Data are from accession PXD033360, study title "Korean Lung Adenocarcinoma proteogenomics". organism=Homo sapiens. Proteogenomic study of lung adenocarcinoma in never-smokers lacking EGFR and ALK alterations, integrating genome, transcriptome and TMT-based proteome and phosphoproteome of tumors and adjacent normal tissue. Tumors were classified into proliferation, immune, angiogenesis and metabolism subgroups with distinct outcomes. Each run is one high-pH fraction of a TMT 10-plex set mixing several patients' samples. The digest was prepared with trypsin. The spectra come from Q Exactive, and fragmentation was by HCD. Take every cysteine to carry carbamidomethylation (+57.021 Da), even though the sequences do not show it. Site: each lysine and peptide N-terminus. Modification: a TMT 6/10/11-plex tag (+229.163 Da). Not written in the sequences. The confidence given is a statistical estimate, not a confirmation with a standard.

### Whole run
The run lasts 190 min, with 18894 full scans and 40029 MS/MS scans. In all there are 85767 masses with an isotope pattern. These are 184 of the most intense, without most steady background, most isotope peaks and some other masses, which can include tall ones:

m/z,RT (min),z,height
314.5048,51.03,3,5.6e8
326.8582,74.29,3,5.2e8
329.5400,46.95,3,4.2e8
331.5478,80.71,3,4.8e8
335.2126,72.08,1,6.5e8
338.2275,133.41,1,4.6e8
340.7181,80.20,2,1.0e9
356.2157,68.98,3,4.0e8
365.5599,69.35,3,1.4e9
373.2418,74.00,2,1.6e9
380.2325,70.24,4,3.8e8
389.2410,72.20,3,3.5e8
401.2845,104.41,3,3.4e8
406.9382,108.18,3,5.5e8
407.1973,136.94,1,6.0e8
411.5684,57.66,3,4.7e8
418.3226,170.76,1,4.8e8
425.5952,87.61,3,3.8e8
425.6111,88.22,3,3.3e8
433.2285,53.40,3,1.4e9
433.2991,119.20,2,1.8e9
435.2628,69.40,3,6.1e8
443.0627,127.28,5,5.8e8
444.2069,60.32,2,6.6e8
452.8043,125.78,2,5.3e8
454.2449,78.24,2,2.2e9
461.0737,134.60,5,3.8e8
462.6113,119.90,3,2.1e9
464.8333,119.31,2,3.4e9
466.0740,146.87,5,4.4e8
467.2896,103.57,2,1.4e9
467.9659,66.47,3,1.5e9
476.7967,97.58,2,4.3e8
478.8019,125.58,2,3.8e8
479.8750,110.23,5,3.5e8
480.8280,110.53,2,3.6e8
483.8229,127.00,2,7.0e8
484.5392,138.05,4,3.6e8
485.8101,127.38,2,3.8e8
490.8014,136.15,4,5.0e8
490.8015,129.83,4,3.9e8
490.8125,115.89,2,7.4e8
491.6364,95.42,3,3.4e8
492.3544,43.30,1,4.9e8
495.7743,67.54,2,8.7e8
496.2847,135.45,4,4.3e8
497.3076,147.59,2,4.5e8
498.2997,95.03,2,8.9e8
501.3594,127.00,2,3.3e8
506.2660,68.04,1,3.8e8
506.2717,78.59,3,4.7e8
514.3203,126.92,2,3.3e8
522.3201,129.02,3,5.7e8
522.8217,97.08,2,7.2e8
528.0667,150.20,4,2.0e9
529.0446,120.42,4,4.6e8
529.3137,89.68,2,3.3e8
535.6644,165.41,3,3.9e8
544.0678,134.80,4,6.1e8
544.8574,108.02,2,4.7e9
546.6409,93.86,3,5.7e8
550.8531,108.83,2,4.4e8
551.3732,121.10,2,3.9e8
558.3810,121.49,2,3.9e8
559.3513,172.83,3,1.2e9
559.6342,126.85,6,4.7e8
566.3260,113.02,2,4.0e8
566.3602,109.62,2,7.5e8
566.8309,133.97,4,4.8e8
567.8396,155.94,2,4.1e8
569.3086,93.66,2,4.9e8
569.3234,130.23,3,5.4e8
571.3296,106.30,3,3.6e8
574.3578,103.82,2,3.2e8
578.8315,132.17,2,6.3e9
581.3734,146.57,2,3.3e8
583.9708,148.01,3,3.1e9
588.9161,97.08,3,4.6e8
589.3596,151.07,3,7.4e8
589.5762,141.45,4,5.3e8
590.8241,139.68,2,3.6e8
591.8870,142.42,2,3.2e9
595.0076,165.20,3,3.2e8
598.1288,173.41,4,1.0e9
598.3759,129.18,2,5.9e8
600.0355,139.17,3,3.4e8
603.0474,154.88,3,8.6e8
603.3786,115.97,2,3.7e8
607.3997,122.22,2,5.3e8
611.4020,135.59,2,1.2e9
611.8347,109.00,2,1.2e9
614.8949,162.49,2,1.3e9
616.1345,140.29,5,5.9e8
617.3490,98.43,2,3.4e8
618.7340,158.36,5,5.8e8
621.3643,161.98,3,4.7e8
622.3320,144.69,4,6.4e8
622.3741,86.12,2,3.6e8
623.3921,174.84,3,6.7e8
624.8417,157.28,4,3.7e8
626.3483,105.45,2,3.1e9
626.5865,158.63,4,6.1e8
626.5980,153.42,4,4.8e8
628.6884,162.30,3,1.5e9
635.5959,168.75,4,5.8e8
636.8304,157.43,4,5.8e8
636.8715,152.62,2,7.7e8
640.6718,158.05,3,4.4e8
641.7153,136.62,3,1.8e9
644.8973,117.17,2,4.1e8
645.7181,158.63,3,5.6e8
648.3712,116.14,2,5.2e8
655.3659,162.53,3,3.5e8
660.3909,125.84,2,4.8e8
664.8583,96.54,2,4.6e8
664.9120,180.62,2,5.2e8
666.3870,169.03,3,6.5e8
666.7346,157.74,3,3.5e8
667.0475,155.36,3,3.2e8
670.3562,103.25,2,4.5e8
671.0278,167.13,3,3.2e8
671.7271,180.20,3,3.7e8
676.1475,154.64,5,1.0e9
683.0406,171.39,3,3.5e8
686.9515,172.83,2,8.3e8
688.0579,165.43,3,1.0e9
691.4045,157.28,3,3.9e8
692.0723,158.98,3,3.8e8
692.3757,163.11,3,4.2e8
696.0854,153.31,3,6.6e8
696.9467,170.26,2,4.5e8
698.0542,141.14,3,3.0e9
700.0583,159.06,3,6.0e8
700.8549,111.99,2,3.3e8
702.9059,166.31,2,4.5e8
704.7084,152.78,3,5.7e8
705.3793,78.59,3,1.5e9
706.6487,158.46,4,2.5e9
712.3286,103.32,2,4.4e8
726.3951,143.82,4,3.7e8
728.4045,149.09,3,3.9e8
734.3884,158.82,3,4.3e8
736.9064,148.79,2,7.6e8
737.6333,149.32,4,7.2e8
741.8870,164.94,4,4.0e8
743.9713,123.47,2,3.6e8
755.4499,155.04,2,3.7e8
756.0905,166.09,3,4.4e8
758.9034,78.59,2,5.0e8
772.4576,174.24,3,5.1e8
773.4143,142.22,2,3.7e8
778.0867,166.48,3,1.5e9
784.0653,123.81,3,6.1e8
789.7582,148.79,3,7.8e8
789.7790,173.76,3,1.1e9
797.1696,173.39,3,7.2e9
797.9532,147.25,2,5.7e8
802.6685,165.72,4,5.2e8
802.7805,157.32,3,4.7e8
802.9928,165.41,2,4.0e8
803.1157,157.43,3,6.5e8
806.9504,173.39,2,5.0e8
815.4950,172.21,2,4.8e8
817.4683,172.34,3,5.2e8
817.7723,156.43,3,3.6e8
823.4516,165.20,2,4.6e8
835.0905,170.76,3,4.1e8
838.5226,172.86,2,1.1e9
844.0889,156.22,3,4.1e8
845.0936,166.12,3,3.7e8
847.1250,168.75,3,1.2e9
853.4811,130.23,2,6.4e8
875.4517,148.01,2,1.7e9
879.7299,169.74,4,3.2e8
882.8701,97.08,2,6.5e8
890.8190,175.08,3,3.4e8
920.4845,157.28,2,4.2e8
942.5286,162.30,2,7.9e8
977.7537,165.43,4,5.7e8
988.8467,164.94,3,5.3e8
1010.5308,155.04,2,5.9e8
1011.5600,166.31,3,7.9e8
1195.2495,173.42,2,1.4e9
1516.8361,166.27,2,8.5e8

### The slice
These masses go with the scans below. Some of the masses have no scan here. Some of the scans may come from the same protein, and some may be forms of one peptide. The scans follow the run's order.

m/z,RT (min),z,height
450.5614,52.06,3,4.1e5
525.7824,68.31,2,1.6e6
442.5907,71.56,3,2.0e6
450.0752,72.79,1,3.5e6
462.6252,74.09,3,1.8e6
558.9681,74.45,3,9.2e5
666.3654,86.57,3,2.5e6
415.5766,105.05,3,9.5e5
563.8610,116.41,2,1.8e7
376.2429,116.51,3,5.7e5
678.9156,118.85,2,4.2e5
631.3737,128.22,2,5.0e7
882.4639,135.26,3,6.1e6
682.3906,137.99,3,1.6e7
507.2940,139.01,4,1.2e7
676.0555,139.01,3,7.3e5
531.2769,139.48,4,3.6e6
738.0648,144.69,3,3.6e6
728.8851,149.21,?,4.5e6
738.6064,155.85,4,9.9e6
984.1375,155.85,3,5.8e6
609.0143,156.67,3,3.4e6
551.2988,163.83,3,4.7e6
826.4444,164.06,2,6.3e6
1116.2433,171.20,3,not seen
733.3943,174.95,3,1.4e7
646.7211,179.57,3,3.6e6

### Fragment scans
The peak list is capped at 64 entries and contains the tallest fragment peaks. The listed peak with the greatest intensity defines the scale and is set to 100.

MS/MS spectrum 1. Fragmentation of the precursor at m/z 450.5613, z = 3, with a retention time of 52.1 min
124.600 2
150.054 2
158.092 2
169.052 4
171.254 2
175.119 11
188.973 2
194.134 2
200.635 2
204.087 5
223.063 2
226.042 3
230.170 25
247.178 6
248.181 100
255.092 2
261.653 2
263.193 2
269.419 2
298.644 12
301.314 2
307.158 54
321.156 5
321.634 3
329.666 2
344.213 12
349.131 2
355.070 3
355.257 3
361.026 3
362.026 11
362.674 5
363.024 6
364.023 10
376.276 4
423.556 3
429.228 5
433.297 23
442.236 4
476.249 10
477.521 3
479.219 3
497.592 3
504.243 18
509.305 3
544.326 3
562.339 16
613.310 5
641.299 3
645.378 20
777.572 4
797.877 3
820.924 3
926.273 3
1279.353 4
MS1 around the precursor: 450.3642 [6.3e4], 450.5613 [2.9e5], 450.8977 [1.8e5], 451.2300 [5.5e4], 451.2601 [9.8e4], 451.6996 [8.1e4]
Suggested sequence: NCHM[Oxidation]EGK
How sure: 99%
From: Integrin alpha-1 (ITGA1, P56199)
Interpreted peaks: y1+ (376.28), y2+ (433.30), y3+ (562.34), b1+ (344.21), b2+ (504.24), b3+ (641.30), b3++ (321.16), y3-H2O+ (544.33), y4-CH4SO+ (645.38), a2+ (476.25), a3+ (613.31), p-CH4SO+++ (429.23), whole tag (230.17)

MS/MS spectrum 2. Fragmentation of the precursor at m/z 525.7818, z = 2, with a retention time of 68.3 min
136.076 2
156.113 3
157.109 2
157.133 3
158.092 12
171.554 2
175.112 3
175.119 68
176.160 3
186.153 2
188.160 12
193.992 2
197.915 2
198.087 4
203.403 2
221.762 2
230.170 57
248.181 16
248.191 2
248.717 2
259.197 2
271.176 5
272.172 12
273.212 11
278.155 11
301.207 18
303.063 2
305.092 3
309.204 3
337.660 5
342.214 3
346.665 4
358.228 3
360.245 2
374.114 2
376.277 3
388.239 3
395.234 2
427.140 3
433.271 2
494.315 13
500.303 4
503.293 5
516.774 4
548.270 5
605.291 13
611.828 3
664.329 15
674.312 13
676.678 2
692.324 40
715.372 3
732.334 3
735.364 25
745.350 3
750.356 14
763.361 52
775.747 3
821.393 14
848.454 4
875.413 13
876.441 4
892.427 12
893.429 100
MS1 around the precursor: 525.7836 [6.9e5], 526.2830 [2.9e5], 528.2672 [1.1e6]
Suggested sequence: ASCGSALR
How sure: 90%
From: RUN and FYVE domain-containing protein 1 (RUFY1, Q96T51) (or a close relative)
Interpreted peaks: y1+ (175.12), y5+ (503.29), y7+ (750.36), b1+ (301.21), b2+ (388.24), b3+ (548.27), b4+ (605.29), b5+ (692.32), b6+ (763.36), b7+ (876.44), y1-H2O+ (157.11), y1-NH3+ (158.09), y2-NH3+ (271.18), y3-NH3+ (342.21), b5-H2O+ (674.31), b6-H2O+ (745.35), a1+ (273.21), a2+ (360.25), a5+ (664.33), a6+ (735.36), a7+ (848.45), p-H2O++ (516.77), internal SCG (305.09), whole tag (230.17)

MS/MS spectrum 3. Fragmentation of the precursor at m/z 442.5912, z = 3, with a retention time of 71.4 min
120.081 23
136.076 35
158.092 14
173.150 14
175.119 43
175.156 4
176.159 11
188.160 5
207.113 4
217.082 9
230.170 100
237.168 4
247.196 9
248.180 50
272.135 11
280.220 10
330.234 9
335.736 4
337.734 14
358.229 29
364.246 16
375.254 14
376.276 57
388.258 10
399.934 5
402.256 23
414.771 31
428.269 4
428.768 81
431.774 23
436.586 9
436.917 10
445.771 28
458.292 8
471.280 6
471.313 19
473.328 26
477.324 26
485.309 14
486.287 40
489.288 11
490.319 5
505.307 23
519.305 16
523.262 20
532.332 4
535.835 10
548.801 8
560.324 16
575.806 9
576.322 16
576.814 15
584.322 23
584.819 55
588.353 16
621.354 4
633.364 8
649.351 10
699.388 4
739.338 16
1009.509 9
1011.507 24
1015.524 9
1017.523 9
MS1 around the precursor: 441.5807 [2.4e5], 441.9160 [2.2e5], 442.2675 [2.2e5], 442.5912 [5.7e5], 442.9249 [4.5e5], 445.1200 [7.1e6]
Suggested sequence: KSESFNR
How sure: 90%
From: Protein diaphanous homolog 2 (DIAPH2, O60879)
Interpreted peaks: y1+ (175.12), y4+ (523.26), y6+ (739.34), b2++ (337.73), b3++ (402.26), b4++ (445.77), b5++ (519.31), b6++ (576.32), y1-NH3+ (158.09), y2-NH3+ (272.14), p-H2O+++ (436.59), p-NH3+++ (436.92), imm. F (120.08), whole tag (230.17)

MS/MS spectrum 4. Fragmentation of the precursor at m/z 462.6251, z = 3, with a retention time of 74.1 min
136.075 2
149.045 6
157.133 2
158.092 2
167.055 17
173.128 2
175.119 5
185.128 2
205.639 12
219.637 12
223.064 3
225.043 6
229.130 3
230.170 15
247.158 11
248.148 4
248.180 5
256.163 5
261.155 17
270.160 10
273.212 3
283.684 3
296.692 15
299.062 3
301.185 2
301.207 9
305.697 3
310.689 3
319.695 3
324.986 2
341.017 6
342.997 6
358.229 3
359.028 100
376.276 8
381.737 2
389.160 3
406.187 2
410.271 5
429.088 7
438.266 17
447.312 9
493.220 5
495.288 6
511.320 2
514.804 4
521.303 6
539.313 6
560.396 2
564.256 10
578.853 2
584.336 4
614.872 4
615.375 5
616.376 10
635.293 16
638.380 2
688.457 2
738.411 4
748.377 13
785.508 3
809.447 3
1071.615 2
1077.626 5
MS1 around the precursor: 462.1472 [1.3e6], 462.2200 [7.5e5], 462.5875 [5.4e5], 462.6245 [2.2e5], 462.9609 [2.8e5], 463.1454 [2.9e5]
Suggested sequence: QSRPGALAK
How sure: 90%
From: cGMP-inhibited 3',5'-cyclic phosphodiesterase 3A (PDE3A, Q14432)
Interpreted peaks: y1+ (376.28), y2+ (447.31), y3+ (560.40), y5+ (688.46), y6+ (785.51), b1+ (358.23), b3++ (301.19), b3-NH3+ (584.34), b5-NH3+ (738.41), b6-NH3+ (809.45), whole tag (230.17)
Apparently also in the isolation window: AHTVLAASCAR, 3+, precursor 462.59. Ions: y1+ (175.12), y3+ (406.19), b2+ (438.27), y4+ (493.22), b3+ (539.31), y5+ (564.26), y6+ (635.29), b4+ (638.38), y7+ (748.38)

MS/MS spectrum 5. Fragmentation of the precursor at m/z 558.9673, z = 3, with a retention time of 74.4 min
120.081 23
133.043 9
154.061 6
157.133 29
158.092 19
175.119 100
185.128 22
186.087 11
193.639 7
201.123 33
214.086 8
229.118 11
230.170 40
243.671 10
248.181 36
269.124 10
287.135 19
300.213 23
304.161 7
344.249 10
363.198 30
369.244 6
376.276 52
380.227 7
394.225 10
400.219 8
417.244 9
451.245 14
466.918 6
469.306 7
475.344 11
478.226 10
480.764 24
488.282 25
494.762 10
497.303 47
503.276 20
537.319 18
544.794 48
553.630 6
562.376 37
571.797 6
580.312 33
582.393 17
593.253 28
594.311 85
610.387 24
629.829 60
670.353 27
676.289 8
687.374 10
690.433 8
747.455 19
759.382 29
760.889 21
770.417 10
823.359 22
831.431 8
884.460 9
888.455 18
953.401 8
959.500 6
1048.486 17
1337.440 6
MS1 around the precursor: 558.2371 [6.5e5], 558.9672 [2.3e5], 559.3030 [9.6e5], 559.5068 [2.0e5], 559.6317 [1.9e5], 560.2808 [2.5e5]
Suggested sequence: RQLCGGSQAAIER
How sure: 99%
From: Ran-binding protein 9 (RANBP9, Q96S59)
Interpreted peaks: y1+ (175.12), y2+ (304.16), y3+ (417.24), y4+ (488.28), y6+ (687.37), y8+ (831.43), y9+ (888.46), y10+ (1048.49), b1++ (193.64), b4++ (394.23), b6++ (451.25), b7++ (494.76), b9++ (594.31), b10++ (629.83), y1-NH3+ (158.09), y2-NH3+ (287.14), y3-NH3+ (400.22), y6-NH3+ (670.35), b2-NH3+ (497.30), b3-NH3+ (610.39), b4-NH3+ (770.42), b6-NH3+ (884.46), internal AI-CO (157.13), internal AI (185.13), imm. C(cam) (133.04), whole tag (230.17)

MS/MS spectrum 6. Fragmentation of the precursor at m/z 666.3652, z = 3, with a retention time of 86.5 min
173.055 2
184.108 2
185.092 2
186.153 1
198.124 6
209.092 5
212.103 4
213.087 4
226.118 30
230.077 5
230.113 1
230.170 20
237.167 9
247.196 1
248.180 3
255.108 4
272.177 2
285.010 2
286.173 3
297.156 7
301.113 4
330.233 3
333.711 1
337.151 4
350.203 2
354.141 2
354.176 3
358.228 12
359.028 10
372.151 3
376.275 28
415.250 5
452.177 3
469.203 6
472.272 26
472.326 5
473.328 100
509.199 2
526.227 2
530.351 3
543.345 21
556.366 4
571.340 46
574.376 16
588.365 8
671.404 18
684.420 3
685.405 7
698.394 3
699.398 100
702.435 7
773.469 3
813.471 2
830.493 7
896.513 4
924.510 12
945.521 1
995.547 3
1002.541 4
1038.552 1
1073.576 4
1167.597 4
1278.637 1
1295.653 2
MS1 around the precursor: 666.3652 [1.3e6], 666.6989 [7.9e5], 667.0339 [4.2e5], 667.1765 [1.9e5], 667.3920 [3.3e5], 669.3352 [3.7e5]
Suggested sequence: QGGVQPQAGDGAQTPK
How sure: 99%
From: E3 ubiquitin-protein ligase TRIM56 (TRIM56, Q9BRZ2)
Interpreted peaks: y1+ (376.28), y2+ (473.33), y2++ (237.17), y3+ (574.38), y4+ (702.44), y5+ (773.47), y6+ (830.49), y7+ (945.52), y8+ (1002.54), y9+ (1073.58), b1+ (358.23), b2+ (415.25), b3+ (472.27), b4+ (571.34), b5+ (699.40), b7+ (924.51), b8+ (995.55), b10+ (1167.60), b12+ (1295.65), y3-H2O+ (556.37), y4-H2O+ (684.42), y4-NH3+ (685.41), y6-NH3+ (813.47), b12-NH3+ (1278.64), a1+ (330.23), a4+ (543.35), a5+ (671.40), a7+ (896.51), internal GD (173.06), internal QP-CO (198.12), internal QT-H2O (212.10), internal QP (226.12), internal GDG (230.08), internal QT (230.11), internal PQA (297.16), internal AGDG (301.11), internal QPQ (354.18), internal QAGD (372.15), internal PQAGD (469.20), internal PQAGDG (526.23), whole tag (230.17)

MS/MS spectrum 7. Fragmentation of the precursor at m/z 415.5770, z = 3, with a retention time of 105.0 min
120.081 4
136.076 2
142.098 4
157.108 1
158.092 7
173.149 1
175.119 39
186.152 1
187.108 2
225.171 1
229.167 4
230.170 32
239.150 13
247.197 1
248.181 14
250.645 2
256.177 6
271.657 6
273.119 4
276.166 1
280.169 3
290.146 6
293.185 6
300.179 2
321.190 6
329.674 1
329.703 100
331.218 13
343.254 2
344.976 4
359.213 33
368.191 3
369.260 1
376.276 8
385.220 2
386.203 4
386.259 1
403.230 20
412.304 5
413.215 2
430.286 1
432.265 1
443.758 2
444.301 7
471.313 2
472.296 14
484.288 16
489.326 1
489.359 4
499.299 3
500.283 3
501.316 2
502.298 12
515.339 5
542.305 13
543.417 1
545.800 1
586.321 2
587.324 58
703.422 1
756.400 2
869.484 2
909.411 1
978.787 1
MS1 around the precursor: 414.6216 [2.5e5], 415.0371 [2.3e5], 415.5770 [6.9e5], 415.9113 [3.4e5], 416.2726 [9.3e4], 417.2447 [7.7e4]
Suggested sequence: EIDVRIDR
How sure: 80%
Alternative assignments: EIDVRLDR (20%)
I/L variants: identical fragment masses.
From: Heterogeneous nuclear ribonucleoprotein M (HNRNPM, P52272) (or a close relative)
Interpreted peaks, assuming the first: y1+ (175.12), y2+ (290.15), y3+ (403.23), y4++ (280.17), y5++ (329.70), y7++ (443.76), b1+ (359.21), b2+ (472.30), b3+ (587.32), y1-H2O+ (157.11), y1-NH3+ (158.09), y2-NH3+ (273.12), y3-H2O+ (385.22), y3-NH3+ (386.20), y4-NH3+ (542.31), y4-NH3++ (271.66), y5-NH3++ (321.19), y6-NH3+ (756.40), y7-NH3+ (869.48), a1+ (331.22), a2+ (444.30), internal VR (256.18), internal VRI (369.26), internal IDVR (484.29), whole tag (230.17)

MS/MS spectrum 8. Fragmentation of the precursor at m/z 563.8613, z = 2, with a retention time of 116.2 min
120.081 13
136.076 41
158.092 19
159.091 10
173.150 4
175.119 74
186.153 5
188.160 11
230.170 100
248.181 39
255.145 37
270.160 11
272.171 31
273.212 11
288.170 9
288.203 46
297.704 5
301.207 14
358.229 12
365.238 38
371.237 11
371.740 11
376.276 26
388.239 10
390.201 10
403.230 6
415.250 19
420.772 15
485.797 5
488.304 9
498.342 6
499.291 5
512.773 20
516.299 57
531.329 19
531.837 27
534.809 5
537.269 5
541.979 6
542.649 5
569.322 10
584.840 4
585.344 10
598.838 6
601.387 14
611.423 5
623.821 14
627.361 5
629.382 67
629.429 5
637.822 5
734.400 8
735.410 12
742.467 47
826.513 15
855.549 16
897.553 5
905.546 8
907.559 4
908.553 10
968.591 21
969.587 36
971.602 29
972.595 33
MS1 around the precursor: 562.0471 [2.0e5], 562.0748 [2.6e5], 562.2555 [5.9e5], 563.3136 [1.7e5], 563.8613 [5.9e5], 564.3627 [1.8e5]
Suggested sequence: ASQIIIPR
How sure: 99%
From: Integrin alpha-1 (ITGA1, P56199)
Interpreted peaks: y1+ (175.12), y2+ (272.17), y4+ (498.34), y5+ (611.42), y7+ (826.51), b1+ (301.21), b2+ (388.24), b3+ (516.30), b4+ (629.38), b5+ (742.47), b6+ (855.55), y1-NH3+ (158.09), y2-NH3+ (255.15), y5-NH3++ (297.70), a1+ (273.21), a3+ (488.30), a4+ (601.39), whole tag (230.17)

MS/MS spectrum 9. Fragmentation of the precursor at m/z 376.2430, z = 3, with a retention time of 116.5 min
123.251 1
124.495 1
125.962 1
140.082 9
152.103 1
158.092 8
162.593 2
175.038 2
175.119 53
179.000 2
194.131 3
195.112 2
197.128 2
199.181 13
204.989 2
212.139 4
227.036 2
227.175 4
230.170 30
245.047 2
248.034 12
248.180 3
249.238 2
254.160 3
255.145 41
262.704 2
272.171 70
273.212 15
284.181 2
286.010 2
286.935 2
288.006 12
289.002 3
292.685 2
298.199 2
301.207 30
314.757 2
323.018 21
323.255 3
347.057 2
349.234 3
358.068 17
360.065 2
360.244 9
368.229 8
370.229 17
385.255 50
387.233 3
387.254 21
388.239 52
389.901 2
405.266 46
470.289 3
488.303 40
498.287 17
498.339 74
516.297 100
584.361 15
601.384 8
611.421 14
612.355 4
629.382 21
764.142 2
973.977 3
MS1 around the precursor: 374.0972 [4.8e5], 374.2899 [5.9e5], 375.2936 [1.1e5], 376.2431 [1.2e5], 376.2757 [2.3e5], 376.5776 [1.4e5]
Same neutral mass as scan 8, at another charge and at about the same time. Recurring here: that scan's b1+, b2+, b3+, b4+, y1+, y2+, y4+ and y5+.
Suggested sequence: ASQIIIPR
How sure: 99%
From: Integrin alpha-1 (ITGA1, P56199)
Interpreted peaks: y1+ (175.12), y2+ (272.17), y3+ (385.26), y4+ (498.34), y5+ (611.42), b1+ (301.21), b2+ (388.24), b3+ (516.30), b4+ (629.38), y1-NH3+ (158.09), y2-H2O+ (254.16), y2-NH3+ (255.15), y3-NH3+ (368.23), b2-H2O+ (370.23), b3-H2O+ (498.29), b4-NH3+ (612.36), a1+ (273.21), a2+ (360.24), a3+ (488.30), a4+ (601.38), internal II-CO (199.18), internal II (227.18), whole tag (230.17)

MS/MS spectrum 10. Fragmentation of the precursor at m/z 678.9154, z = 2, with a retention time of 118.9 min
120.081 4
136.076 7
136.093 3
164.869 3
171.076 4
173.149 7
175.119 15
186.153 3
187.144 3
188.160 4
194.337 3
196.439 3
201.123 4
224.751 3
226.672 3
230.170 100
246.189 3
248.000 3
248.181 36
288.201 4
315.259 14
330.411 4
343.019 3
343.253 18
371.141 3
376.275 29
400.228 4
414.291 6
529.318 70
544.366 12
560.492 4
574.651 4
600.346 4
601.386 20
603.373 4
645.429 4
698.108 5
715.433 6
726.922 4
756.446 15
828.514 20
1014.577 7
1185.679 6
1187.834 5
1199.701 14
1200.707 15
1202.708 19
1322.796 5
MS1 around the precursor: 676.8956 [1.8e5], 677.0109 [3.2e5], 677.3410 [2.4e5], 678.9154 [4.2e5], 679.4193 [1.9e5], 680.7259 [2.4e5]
Suggested sequence: LADINGPAK
How sure: 99%
From: cGMP-inhibited 3',5'-cyclic phosphodiesterase 3A (PDE3A, Q14432) (or a close relative)
Interpreted peaks: y1+ (376.28), y3+ (544.37), y4+ (601.39), y5+ (715.43), y6+ (828.51), y8+ (1014.58), b1+ (343.25), b2+ (414.29), b3+ (529.32), b5+ (756.45), a1+ (315.26), whole tag (230.17)

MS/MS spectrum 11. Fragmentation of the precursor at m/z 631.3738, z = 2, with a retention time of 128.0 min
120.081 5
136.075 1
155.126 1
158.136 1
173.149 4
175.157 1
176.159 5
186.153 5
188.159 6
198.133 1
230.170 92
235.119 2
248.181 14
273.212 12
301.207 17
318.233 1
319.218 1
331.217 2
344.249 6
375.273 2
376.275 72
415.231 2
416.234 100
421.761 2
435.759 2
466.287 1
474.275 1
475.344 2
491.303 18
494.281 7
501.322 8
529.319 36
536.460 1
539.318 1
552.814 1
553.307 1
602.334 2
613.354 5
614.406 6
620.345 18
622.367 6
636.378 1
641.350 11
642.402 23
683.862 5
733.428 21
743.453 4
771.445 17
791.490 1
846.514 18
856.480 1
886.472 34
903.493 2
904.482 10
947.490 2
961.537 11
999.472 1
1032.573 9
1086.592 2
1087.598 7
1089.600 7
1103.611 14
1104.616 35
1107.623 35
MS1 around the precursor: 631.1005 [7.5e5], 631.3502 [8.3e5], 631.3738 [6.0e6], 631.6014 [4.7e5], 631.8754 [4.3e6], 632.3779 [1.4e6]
Suggested sequence: ADILEDK
How sure: 99%
From: Heterogeneous nuclear ribonucleoprotein M (HNRNPM, P52272)
Interpreted peaks: y1+ (376.28), y2+ (491.30), y3+ (620.35), y4+ (733.43), y5+ (846.51), y6+ (961.54), b1+ (301.21), b2+ (416.23), b3+ (529.32), b4+ (642.40), b5+ (771.45), b6+ (886.47), y2-NH3+ (474.28), y3-H2O+ (602.33), a1+ (273.21), a3+ (501.32), a4+ (614.41), a5+ (743.45), p-H2O++ (622.37), whole tag (230.17)

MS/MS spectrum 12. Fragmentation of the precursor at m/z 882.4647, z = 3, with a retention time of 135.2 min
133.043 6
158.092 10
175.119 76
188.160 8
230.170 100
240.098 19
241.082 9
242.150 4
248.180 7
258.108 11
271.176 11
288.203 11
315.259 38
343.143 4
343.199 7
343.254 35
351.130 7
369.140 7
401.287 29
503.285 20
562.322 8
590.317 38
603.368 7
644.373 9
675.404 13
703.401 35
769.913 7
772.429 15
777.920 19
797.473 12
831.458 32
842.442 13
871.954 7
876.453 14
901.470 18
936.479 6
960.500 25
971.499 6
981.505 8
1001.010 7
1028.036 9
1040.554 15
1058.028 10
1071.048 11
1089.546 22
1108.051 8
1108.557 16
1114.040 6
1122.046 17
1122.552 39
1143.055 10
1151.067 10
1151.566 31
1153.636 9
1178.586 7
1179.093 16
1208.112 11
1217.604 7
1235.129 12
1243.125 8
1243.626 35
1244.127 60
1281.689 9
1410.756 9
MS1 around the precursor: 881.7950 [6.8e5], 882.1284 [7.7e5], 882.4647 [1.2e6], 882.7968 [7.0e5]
Suggested sequence: ICSLQEEQQQLREQNELIR selected as M+2
How sure: 99%
From: RUN and FYVE domain-containing protein 1 (RUFY1, Q96T51)
Interpreted peaks: y1+ (175.12), y2+ (288.20), y3+ (401.29), y5+ (644.37), y6+ (772.43), y7+ (901.47), y12++ (777.92), y13++ (842.44), y17++ (1071.05), y18++ (1151.07), b1+ (343.25), b2+ (503.29), b3+ (590.32), b4+ (703.40), b5+ (831.46), b6+ (960.50), b7+ (1089.55), b8+ (1217.60), b12++ (871.95), b13++ (936.48), b16++ (1122.05), b17++ (1178.59), b18++ (1235.13), y1-NH3+ (158.09), y2-NH3+ (271.18), y8-NH3+ (1040.55), y9-NH3+ (1153.64), y10-NH3+ (1281.69), a1+ (315.26), a3+ (562.32), a4+ (675.40), internal QE-H2O (240.10), internal LQ (242.15), internal QE (258.11), imm. C(cam) (133.04), whole tag (230.17), b16++ isotope (1122.55), y18++ isotope (1151.57), b17++ isotope (1179.09)

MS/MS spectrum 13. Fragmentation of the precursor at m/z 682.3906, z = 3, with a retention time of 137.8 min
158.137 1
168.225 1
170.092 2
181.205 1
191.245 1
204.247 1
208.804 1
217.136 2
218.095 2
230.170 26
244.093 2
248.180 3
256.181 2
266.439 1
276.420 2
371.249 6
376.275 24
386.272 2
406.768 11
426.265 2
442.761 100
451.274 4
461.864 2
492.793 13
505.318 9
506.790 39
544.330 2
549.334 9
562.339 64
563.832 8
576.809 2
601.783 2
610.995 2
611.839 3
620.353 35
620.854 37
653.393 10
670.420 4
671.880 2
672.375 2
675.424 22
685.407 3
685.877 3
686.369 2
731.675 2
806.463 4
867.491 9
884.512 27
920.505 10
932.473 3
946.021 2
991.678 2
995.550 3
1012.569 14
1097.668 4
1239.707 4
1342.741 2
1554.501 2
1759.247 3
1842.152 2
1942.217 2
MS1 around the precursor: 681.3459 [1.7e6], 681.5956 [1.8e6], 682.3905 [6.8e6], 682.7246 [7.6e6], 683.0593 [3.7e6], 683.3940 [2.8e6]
Suggested sequence: RGLNVDQLNMLGEK
How sure: 99%
From: Signal transducer and activator of transcription 1-alpha/beta (STAT1, P42224)
Interpreted peaks: y1+ (376.28), y2+ (505.32), y3+ (562.34), y4+ (675.42), y5+ (806.46), y6+ (920.51), b1+ (386.27), b4+ (670.42), b6+ (884.51), b6++ (442.76), b7+ (1012.57), b7++ (506.79), b9+ (1239.71), b9++ (620.35), b10++ (685.88), y3-H2O+ (544.33), b2-NH3+ (426.27), b4-NH3+ (653.39), b6-NH3+ (867.49), b7-NH3+ (995.55), b9-NH3++ (611.84), internal DQ (244.09), whole tag (230.17), b9++ isotope (620.85)

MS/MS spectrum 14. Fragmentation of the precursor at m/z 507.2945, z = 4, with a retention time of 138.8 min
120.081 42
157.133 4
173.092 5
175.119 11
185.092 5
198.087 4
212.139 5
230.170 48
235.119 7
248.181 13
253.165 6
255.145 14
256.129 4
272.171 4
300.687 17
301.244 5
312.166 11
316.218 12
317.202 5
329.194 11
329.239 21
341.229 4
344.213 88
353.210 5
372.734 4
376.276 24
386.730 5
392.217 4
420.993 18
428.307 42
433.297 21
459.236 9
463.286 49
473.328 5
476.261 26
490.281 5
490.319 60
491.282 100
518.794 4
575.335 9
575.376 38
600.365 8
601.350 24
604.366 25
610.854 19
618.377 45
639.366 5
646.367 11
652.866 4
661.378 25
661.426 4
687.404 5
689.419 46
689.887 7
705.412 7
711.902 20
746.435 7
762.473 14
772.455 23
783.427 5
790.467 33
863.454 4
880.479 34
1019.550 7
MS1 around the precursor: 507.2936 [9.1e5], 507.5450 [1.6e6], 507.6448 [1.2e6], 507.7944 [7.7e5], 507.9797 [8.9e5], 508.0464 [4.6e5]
Suggested sequence: NFLTTAIRPHGIFGPR
How sure: 99%
From: Sterol-4-alpha-carboxylate 3-dehydrogenase, decarboxylating (NSDHL, Q15738)
Interpreted peaks: y1+ (175.12), y2+ (272.17), y3+ (329.19), y4+ (476.26), y6+ (646.37), y7+ (783.43), y7++ (392.22), y8+ (880.48), y9++ (518.79), y10++ (575.34), y11++ (610.85), y12++ (661.38), y13++ (711.90), b1+ (344.21), b2+ (491.28), b3+ (604.37), b4+ (705.41), y2-NH3+ (255.15), y3-NH3+ (312.17), y4-NH3+ (459.24), y8-NH3+ (863.45), y9-NH3+ (1019.55), y12-NH3++ (652.87), b4-H2O+ (687.40), a1+ (316.22), a2+ (463.29), internal TA (173.09), internal PH (235.12), internal AIR (341.23), imm. F (120.08), whole tag (230.17)
Apparently also in the isolation window: VVFNTLQGGK, 3+, precursor 507.64. Ions: y1+ (376.28), b2+ (428.31), y2+ (433.30), y3+ (490.32), b3+ (575.38), y4+ (618.38), b4+ (689.42), b5+ (790.47)

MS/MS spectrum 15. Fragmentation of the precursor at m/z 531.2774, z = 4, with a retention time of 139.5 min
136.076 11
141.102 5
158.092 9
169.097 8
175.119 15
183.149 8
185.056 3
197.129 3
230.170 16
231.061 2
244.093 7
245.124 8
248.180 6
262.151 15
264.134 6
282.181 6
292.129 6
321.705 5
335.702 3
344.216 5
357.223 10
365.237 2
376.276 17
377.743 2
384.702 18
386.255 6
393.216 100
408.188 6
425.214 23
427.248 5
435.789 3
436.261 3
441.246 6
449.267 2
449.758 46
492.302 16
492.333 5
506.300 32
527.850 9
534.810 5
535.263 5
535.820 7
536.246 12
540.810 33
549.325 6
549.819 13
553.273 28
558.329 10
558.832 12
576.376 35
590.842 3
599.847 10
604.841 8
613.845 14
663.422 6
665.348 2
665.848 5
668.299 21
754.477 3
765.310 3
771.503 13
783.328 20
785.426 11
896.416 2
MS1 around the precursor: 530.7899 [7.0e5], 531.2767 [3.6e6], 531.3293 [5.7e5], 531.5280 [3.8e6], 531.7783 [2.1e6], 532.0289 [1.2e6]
Suggested sequence: RFHDLLSQLDDQYSR
How sure: 99%
From: Signal transducer and activator of transcription 1-alpha/beta (STAT1, P42224)
Interpreted peaks: y1+ (175.12), y2+ (262.15), y3+ (425.21), y4+ (553.27), y5+ (668.30), y6+ (783.33), y7+ (896.42), b3++ (335.70), b4+ (785.43), b4++ (393.22), b5++ (449.76), b6++ (506.30), b7++ (549.82), b8++ (613.85), y1-NH3+ (158.09), y2-NH3+ (245.12), y3-NH3+ (408.19), y4-H2O+ (535.26), y4-NH3+ (536.25), y6-H2O+ (765.31), b4-NH3++ (384.70), b5-NH3++ (441.25), b7-H2O++ (540.81), b8-H2O++ (604.84), internal DD (231.06), internal DQ (244.09), internal QY-CO (264.13), internal QY (292.13), imm. Y (136.08), whole tag (230.17)

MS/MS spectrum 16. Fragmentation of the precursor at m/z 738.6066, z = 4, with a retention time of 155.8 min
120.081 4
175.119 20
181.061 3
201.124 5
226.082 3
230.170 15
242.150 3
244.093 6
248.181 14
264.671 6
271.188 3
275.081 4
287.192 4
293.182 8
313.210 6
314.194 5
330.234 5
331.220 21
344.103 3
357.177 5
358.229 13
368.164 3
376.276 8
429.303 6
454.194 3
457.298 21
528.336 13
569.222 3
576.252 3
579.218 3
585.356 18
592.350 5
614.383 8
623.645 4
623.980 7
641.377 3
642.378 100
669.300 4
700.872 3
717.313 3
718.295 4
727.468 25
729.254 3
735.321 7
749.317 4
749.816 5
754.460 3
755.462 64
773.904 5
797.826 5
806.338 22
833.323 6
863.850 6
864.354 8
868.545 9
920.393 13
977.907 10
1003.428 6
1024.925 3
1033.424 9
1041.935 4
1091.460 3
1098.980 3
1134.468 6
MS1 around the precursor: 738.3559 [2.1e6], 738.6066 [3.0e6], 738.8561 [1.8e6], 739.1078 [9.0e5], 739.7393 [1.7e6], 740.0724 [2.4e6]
Suggested sequence: GAVAGGLIQDLDNCSVMAVDCEDRR selected as M+1
How sure: 99%
From: DCC-interacting protein 13-beta (APPL2, Q8NEU8)
Interpreted peaks: y1+ (175.12), y2+ (331.22), y5+ (735.32), y5++ (368.16), y9++ (576.25), y11++ (669.30), y12++ (749.32), y13++ (806.34), y14++ (863.85), y15++ (920.39), y16++ (977.91), y17++ (1041.94), b1+ (287.19), b2+ (358.23), b3+ (457.30), b4+ (528.34), b5+ (585.36), b6+ (642.38), b7+ (755.46), b8+ (868.55), y2-H2O+ (313.21), y2-NH3+ (314.19), y5-H2O+ (717.31), y5-NH3+ (718.30), y6-NH3+ (833.32), y8-NH3+ (1003.43), y9-NH3+ (1134.47), y13-NH3++ (797.83), y17-NH3++ (1033.42), a2+ (330.23), a3+ (429.30), a6+ (614.38), a7+ (727.47), internal IQ (242.15), internal QD (244.09), internal NC (275.08), internal IQD (357.18), whole tag (230.17), y12++ isotope (749.82), y14++ isotope (864.35)

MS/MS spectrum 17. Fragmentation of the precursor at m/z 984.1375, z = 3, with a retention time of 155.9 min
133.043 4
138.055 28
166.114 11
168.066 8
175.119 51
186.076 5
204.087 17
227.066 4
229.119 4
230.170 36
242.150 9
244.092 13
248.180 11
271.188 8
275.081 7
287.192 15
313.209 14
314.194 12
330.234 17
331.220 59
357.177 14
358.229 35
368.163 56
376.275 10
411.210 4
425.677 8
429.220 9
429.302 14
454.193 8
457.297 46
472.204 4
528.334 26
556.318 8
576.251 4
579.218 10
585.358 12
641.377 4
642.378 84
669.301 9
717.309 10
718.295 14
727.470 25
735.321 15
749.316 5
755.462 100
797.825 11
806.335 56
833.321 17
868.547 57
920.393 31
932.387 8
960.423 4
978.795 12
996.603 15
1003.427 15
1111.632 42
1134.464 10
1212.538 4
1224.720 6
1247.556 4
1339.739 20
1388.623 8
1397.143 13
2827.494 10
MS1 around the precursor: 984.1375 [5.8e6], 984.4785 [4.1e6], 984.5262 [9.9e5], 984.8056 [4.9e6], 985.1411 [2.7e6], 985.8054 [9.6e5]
Suggested sequence: GAVAGGLIQDLDNCSVMAVDCEDRR
How sure: 99%
From: DCC-interacting protein 13-beta (APPL2, Q8NEU8)
Interpreted peaks: y1+ (175.12), y2+ (331.22), y2++ (166.11), y5+ (735.32), y5++ (368.16), y6++ (425.68), y9++ (576.25), y11++ (669.30), y12++ (749.32), y13++ (806.34), y15++ (920.39), y22++ (1247.56), b1+ (287.19), b2+ (358.23), b3+ (457.30), b4+ (528.33), b5+ (585.36), b6+ (642.38), b7+ (755.46), b8+ (868.55), b9+ (996.60), b10+ (1111.63), b11+ (1224.72), b12+ (1339.74), y2-H2O+ (313.21), y2-NH3+ (314.19), y3-NH3+ (429.22), y5-H2O+ (717.31), y5-NH3+ (718.30), y6-NH3+ (833.32), y7-NH3+ (932.39), y8-NH3+ (1003.43), y9-NH3+ (1134.46), y13-NH3++ (797.83), a2+ (330.23), a3+ (429.30), a7+ (727.47), internal DL (229.12), internal IQ (242.15), internal QD (244.09), internal NC (275.08), internal IQD (357.18), internal QDLD (472.20), imm. C(cam) (133.04), whole tag (230.17)

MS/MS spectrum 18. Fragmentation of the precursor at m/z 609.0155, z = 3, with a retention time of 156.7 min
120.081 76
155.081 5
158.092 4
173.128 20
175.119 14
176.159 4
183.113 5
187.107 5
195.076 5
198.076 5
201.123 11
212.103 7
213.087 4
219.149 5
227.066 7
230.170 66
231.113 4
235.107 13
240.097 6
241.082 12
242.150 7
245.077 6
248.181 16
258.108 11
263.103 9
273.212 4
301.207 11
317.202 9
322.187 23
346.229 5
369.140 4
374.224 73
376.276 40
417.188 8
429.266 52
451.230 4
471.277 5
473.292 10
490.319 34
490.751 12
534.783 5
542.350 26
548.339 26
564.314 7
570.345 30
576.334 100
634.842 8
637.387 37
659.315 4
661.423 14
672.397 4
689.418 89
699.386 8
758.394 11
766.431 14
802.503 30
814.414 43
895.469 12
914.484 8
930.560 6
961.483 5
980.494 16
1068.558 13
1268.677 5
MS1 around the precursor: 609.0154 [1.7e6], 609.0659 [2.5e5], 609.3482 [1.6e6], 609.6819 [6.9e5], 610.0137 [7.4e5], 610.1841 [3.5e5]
Suggested sequence: AQFLIQEEFNK
How sure: 99%
From: Ubiquitin carboxyl-terminal hydrolase 25 (USP25, Q9UHP3)
Interpreted peaks: y1+ (376.28), y2+ (490.32), y3+ (637.39), y4+ (766.43), y5+ (895.47), b1+ (301.21), b2+ (429.27), b3+ (576.33), b4+ (689.42), b5+ (802.50), b6+ (930.56), y2-NH3+ (473.29), b4-NH3+ (672.40), a1+ (273.21), a3+ (548.34), a4+ (661.42), internal QE-H2O (240.10), internal IQ (242.15), internal QE (258.11), imm. F (120.08), whole tag (230.17)

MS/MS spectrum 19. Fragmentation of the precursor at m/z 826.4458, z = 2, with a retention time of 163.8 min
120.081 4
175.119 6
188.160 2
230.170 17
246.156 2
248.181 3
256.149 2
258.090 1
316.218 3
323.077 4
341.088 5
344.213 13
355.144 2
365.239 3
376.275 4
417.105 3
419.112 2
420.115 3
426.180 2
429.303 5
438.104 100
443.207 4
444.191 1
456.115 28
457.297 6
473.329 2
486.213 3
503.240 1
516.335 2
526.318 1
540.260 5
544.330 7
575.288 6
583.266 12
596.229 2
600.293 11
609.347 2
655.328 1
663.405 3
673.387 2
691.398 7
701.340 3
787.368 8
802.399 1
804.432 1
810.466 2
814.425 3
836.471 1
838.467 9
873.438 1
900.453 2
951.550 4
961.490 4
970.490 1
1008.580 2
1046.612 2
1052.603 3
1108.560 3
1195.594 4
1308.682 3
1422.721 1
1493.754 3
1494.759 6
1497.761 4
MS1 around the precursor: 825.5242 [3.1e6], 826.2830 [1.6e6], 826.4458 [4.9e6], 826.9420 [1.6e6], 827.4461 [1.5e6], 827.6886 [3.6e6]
Suggested sequence: NLSFFLTPPCAR
How sure: 99%
From: Signal transducer and activator of transcription 1-alpha/beta (STAT1, P42224)
Interpreted peaks: y1+ (175.12), y2+ (246.16), y4+ (503.24), y5+ (600.29), y6+ (701.34), y7+ (814.43), y8+ (961.49), y9+ (1108.56), y10+ (1195.59), y11+ (1308.68), b1+ (344.21), b2+ (457.30), b3+ (544.33), b4+ (691.40), b5+ (838.47), b6+ (951.55), b7+ (1052.60), y4-NH3+ (486.21), y5-NH3+ (583.27), b3-H2O+ (526.32), b4-H2O+ (673.39), a1+ (316.22), a2+ (429.30), a3+ (516.34), a4+ (663.41), a5+ (810.47), internal PPC (355.14), internal PPCA (426.18), imm. F (120.08), whole tag (230.17)

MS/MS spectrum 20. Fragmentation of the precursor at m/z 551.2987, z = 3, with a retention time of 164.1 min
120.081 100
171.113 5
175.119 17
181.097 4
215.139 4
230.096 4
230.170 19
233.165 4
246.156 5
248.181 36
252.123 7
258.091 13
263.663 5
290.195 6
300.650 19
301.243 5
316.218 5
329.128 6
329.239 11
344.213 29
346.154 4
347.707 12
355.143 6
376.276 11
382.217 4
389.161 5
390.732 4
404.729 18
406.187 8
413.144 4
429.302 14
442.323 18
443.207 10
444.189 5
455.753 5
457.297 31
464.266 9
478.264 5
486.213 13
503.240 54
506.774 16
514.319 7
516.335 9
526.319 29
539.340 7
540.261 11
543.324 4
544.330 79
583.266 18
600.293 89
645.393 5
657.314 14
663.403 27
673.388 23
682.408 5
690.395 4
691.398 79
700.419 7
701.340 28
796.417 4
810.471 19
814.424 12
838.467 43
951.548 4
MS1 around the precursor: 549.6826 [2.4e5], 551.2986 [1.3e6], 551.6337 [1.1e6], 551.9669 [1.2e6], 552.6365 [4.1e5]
Same neutral mass as scan 19, in a different charge state and at about the same time. Recurring here: scan 19's b5+, b6+, y1+, y2+, y4+, y5+, y6+ and y7+.
Suggested sequence: NLSFFLTPPCAR
How sure: 99%
From: Signal transducer and activator of transcription 1-alpha/beta (STAT1, P42224)
Interpreted peaks: y1+ (175.12), y2+ (246.16), y3+ (406.19), y4+ (503.24), y4++ (252.12), y5+ (600.29), y5++ (300.65), y6+ (701.34), y7+ (814.42), b1+ (344.21), b2+ (457.30), b3+ (544.33), b4+ (691.40), b5+ (838.47), b6+ (951.55), y3-NH3+ (389.16), y4-NH3+ (486.21), y5-NH3+ (583.27), y7-H2O+ (796.42), b3-H2O+ (526.32), b4-H2O+ (673.39), a1+ (316.22), a2+ (429.30), a3+ (516.34), a4+ (663.40), a5+ (810.47), internal LT (215.14), internal PC-CO (230.10), internal PC (258.09), internal PCA (329.13), internal PPC (355.14), imm. F (120.08), whole tag (230.17)

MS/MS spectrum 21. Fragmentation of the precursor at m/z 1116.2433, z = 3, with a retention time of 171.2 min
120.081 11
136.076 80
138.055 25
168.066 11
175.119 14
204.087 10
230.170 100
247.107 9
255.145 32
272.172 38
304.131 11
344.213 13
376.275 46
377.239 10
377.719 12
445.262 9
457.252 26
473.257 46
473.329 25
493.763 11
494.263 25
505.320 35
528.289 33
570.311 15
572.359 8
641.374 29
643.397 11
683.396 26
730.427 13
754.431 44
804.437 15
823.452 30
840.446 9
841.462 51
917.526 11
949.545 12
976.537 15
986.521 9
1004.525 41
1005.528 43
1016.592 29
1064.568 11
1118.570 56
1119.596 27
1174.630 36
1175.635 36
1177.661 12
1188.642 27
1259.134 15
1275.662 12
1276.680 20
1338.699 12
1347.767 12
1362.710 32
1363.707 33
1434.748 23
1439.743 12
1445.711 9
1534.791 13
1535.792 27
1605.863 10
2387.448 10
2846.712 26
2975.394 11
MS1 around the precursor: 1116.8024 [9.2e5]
Suggested sequence: NEPLASYLGYTVNSATASSGDVLYIAGQPR selected as M+3
How sure: 98%
From: Integrin alpha-1 (ITGA1, P56199)
Interpreted peaks: y1+ (175.12), y2+ (272.17), y4+ (457.25), y5+ (528.29), y6+ (641.37), y7+ (804.44), y8+ (917.53), y9+ (1016.59), y11+ (1188.64), y12+ (1275.66), y13+ (1362.71), y15+ (1534.79), b1+ (344.21), b2+ (473.26), b3+ (570.31), b4+ (683.40), b5+ (754.43), b6+ (841.46), b7+ (1004.53), b9+ (1174.63), y2-NH3+ (255.15), b6-H2O+ (823.45), b7-H2O+ (986.52), a2+ (445.26), a7+ (976.54), imm. Y (136.08), whole tag (230.17), b7+ isotope (1005.53), b9+ isotope (1175.64), y13+ isotope (1363.71), y15+ isotope (1535.79)

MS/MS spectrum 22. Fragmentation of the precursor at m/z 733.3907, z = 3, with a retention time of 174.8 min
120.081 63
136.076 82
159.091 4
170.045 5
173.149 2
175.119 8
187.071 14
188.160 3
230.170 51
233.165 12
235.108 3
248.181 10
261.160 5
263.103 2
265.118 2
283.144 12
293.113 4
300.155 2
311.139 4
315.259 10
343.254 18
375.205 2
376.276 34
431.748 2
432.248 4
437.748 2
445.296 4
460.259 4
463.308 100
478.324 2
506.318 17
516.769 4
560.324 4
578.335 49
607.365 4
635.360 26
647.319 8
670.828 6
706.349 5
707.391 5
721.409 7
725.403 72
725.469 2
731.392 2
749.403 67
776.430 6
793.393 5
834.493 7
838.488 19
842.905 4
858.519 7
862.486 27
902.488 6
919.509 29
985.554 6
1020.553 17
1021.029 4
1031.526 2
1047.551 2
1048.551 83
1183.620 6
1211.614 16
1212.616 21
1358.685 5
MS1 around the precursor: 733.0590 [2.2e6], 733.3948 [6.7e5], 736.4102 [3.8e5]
Suggested sequence: LYENLGEYFIFDSK selected as M+2
How sure: 90%
From: Protein diaphanous homolog 2 (DIAPH2, O60879)
Interpreted peaks: y1+ (376.28), y2+ (463.31), y3+ (578.34), y4+ (725.40), y5+ (838.49), y6+ (985.55), b1+ (343.25), b2+ (506.32), b3+ (635.36), b4+ (749.40), b5+ (862.49), b6+ (919.51), b7+ (1048.55), b8+ (1211.61), b9+ (1358.69), y2-H2O+ (445.30), y3-H2O+ (560.32), y4-H2O+ (707.39), b4-H2O+ (731.39), b6-NH3+ (902.49), b7-NH3+ (1031.53), a1+ (315.26), a2+ (478.32), a3+ (607.37), a4+ (721.41), a5+ (834.49), a7+ (1020.55), a8+ (1183.62), internal GE (187.07), internal FI-CO (233.17), internal FD-CO (235.11), internal FI (261.16), internal FD (263.10), internal YE-CO (265.12), internal YF-CO (283.14), internal YE (293.11), internal LGE (300.16), internal YF (311.14), imm. F (120.08), imm. Y (136.08), whole tag (230.17), b8+ isotope (1212.62)

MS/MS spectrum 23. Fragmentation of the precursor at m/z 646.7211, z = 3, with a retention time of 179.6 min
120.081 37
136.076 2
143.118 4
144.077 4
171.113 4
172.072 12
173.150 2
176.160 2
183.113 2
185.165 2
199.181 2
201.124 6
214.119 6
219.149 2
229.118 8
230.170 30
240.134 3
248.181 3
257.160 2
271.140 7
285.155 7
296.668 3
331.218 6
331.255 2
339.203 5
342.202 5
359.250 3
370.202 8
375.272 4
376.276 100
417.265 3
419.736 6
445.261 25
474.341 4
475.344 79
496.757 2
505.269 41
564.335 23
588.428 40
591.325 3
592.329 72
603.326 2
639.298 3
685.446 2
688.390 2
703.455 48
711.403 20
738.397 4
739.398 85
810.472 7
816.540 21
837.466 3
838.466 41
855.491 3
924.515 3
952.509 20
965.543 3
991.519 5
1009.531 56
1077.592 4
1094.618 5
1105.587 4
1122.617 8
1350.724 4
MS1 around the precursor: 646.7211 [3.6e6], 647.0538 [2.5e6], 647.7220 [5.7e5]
Suggested sequence: TNFFVNGLLDLVK
How sure: 99%
From: E3 ubiquitin-protein ligase TRIM56 (TRIM56, Q9BRZ2)
Interpreted peaks: y1+ (376.28), y2+ (475.34), y3+ (588.43), y4+ (703.46), y5+ (816.54), b1+ (331.22), b2+ (445.26), b3+ (592.33), b4+ (739.40), b5+ (838.47), b6+ (952.51), b7+ (1009.53), b8+ (1122.62), b10+ (1350.72), y1-NH3+ (359.25), y4-H2O+ (685.45), b7-H2O+ (991.52), b8-NH3+ (1105.59), a2+ (417.27), a3+ (564.34), a4+ (711.40), a5+ (810.47), a6+ (924.52), a8+ (1094.62), internal GL-CO (143.12), internal NG-CO (144.08), internal GL (171.11), internal NG (172.07), internal LD-CO (201.12), internal VN (214.12), internal LD (229.12), internal VNG (271.14), internal NGL (285.16), internal LLD (342.20), imm. F (120.08), whole tag (230.17)

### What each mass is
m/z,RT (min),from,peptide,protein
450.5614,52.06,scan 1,NCHM[Oxidation]EGK,ITGA1
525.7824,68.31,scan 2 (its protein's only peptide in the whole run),ASCGSALR,RUFY1 (or a close relative) (rests on one peptide)
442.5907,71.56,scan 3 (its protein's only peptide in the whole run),KSESFNR,DIAPH2 (rests on one peptide)
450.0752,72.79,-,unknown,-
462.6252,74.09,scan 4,QSRPGALAK,PDE3A
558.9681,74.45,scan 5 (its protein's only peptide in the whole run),RQLCGGSQAAIER,RANBP9 (rests on one peptide)
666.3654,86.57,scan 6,QGGVQPQAGDGAQTPK,TRIM56
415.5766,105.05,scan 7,EIDVRIDR (I or L uncertain),HNRNPM (or a close relative)
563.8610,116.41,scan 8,ASQIIIPR,ITGA1
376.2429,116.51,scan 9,ASQIIIPR,ITGA1
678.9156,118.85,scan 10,LADINGPAK,PDE3A (or a close relative)
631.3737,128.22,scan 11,ADILEDK,HNRNPM
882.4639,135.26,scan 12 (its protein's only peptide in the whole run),ICSLQEEQQQLREQNELIR selected as M+2,RUFY1 (rests on one peptide)
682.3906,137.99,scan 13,RGLNVDQLNMLGEK,STAT1
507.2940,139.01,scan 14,NFLTTAIRPHGIFGPR,NSDHL
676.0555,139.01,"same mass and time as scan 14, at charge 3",NFLTTAIRPHGIFGPR,NSDHL
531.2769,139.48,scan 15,RFHDLLSQLDDQYSR,STAT1
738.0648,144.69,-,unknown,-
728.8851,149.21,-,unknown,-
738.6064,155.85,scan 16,GAVAGGLIQDLDNCSVMAVDCEDRR selected as M+1,APPL2
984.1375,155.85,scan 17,GAVAGGLIQDLDNCSVMAVDCEDRR,APPL2
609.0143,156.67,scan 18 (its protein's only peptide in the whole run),AQFLIQEEFNK,USP25 (rests on one peptide)
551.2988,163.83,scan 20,NLSFFLTPPCAR,STAT1
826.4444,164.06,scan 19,NLSFFLTPPCAR,STAT1
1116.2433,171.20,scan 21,NEPLASYLGYTVNSATASSGDVLYIAGQPR selected as M+3,ITGA1
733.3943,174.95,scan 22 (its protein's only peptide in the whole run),LYENLGEYFIFDSK selected as M+2,DIAPH2 (rests on one peptide)
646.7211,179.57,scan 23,TNFFVNGLLDLVK,TRIM56

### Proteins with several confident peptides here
- Scans 1, 8, 9 and 21: 3 peptides of Integrin alpha-1 (ITGA1, P56199). These scans cover residues 410-417, 429-458 and 687-693 of its 1179 residues.
- Scans 2 and 12: 2 peptides of RUN and FYVE domain-containing protein 1 (RUFY1, Q96T51). These scans cover residues 79-86 and 350-368 of its 708 residues. 1 of the peptides could also come from a close relative.
- Scans 3 and 22: 2 peptides of Protein diaphanous homolog 2 (DIAPH2, O60879). These scans cover residues 826-832 and 971-984 of its 1101 residues.
- Scans 4 and 10: 2 peptides of cGMP-inhibited 3',5'-cyclic phosphodiesterase 3A (PDE3A, Q14432). These scans cover residues 510-518 and 948-956 of its 1141 residues. 1 of the peptides could also come from a close relative.
- Scans 6 and 23: 2 peptides of E3 ubiquitin-protein ligase TRIM56 (TRIM56, Q9BRZ2). These scans cover residues 75-87 and 405-420 of its 755 residues.
- Scans 7 and 11: 2 peptides of Heterogeneous nuclear ribonucleoprotein M (HNRNPM, P52272). These scans cover residues 233-239 and 721-728 of its 730 residues. 1 of the peptides could also come from a close relative.
- Scans 13, 15, 19 and 20: 3 peptides of Signal transducer and activator of transcription 1-alpha/beta (STAT1, P42224). These scans cover residues 56-70, 483-494 and 512-525 of its 750 residues.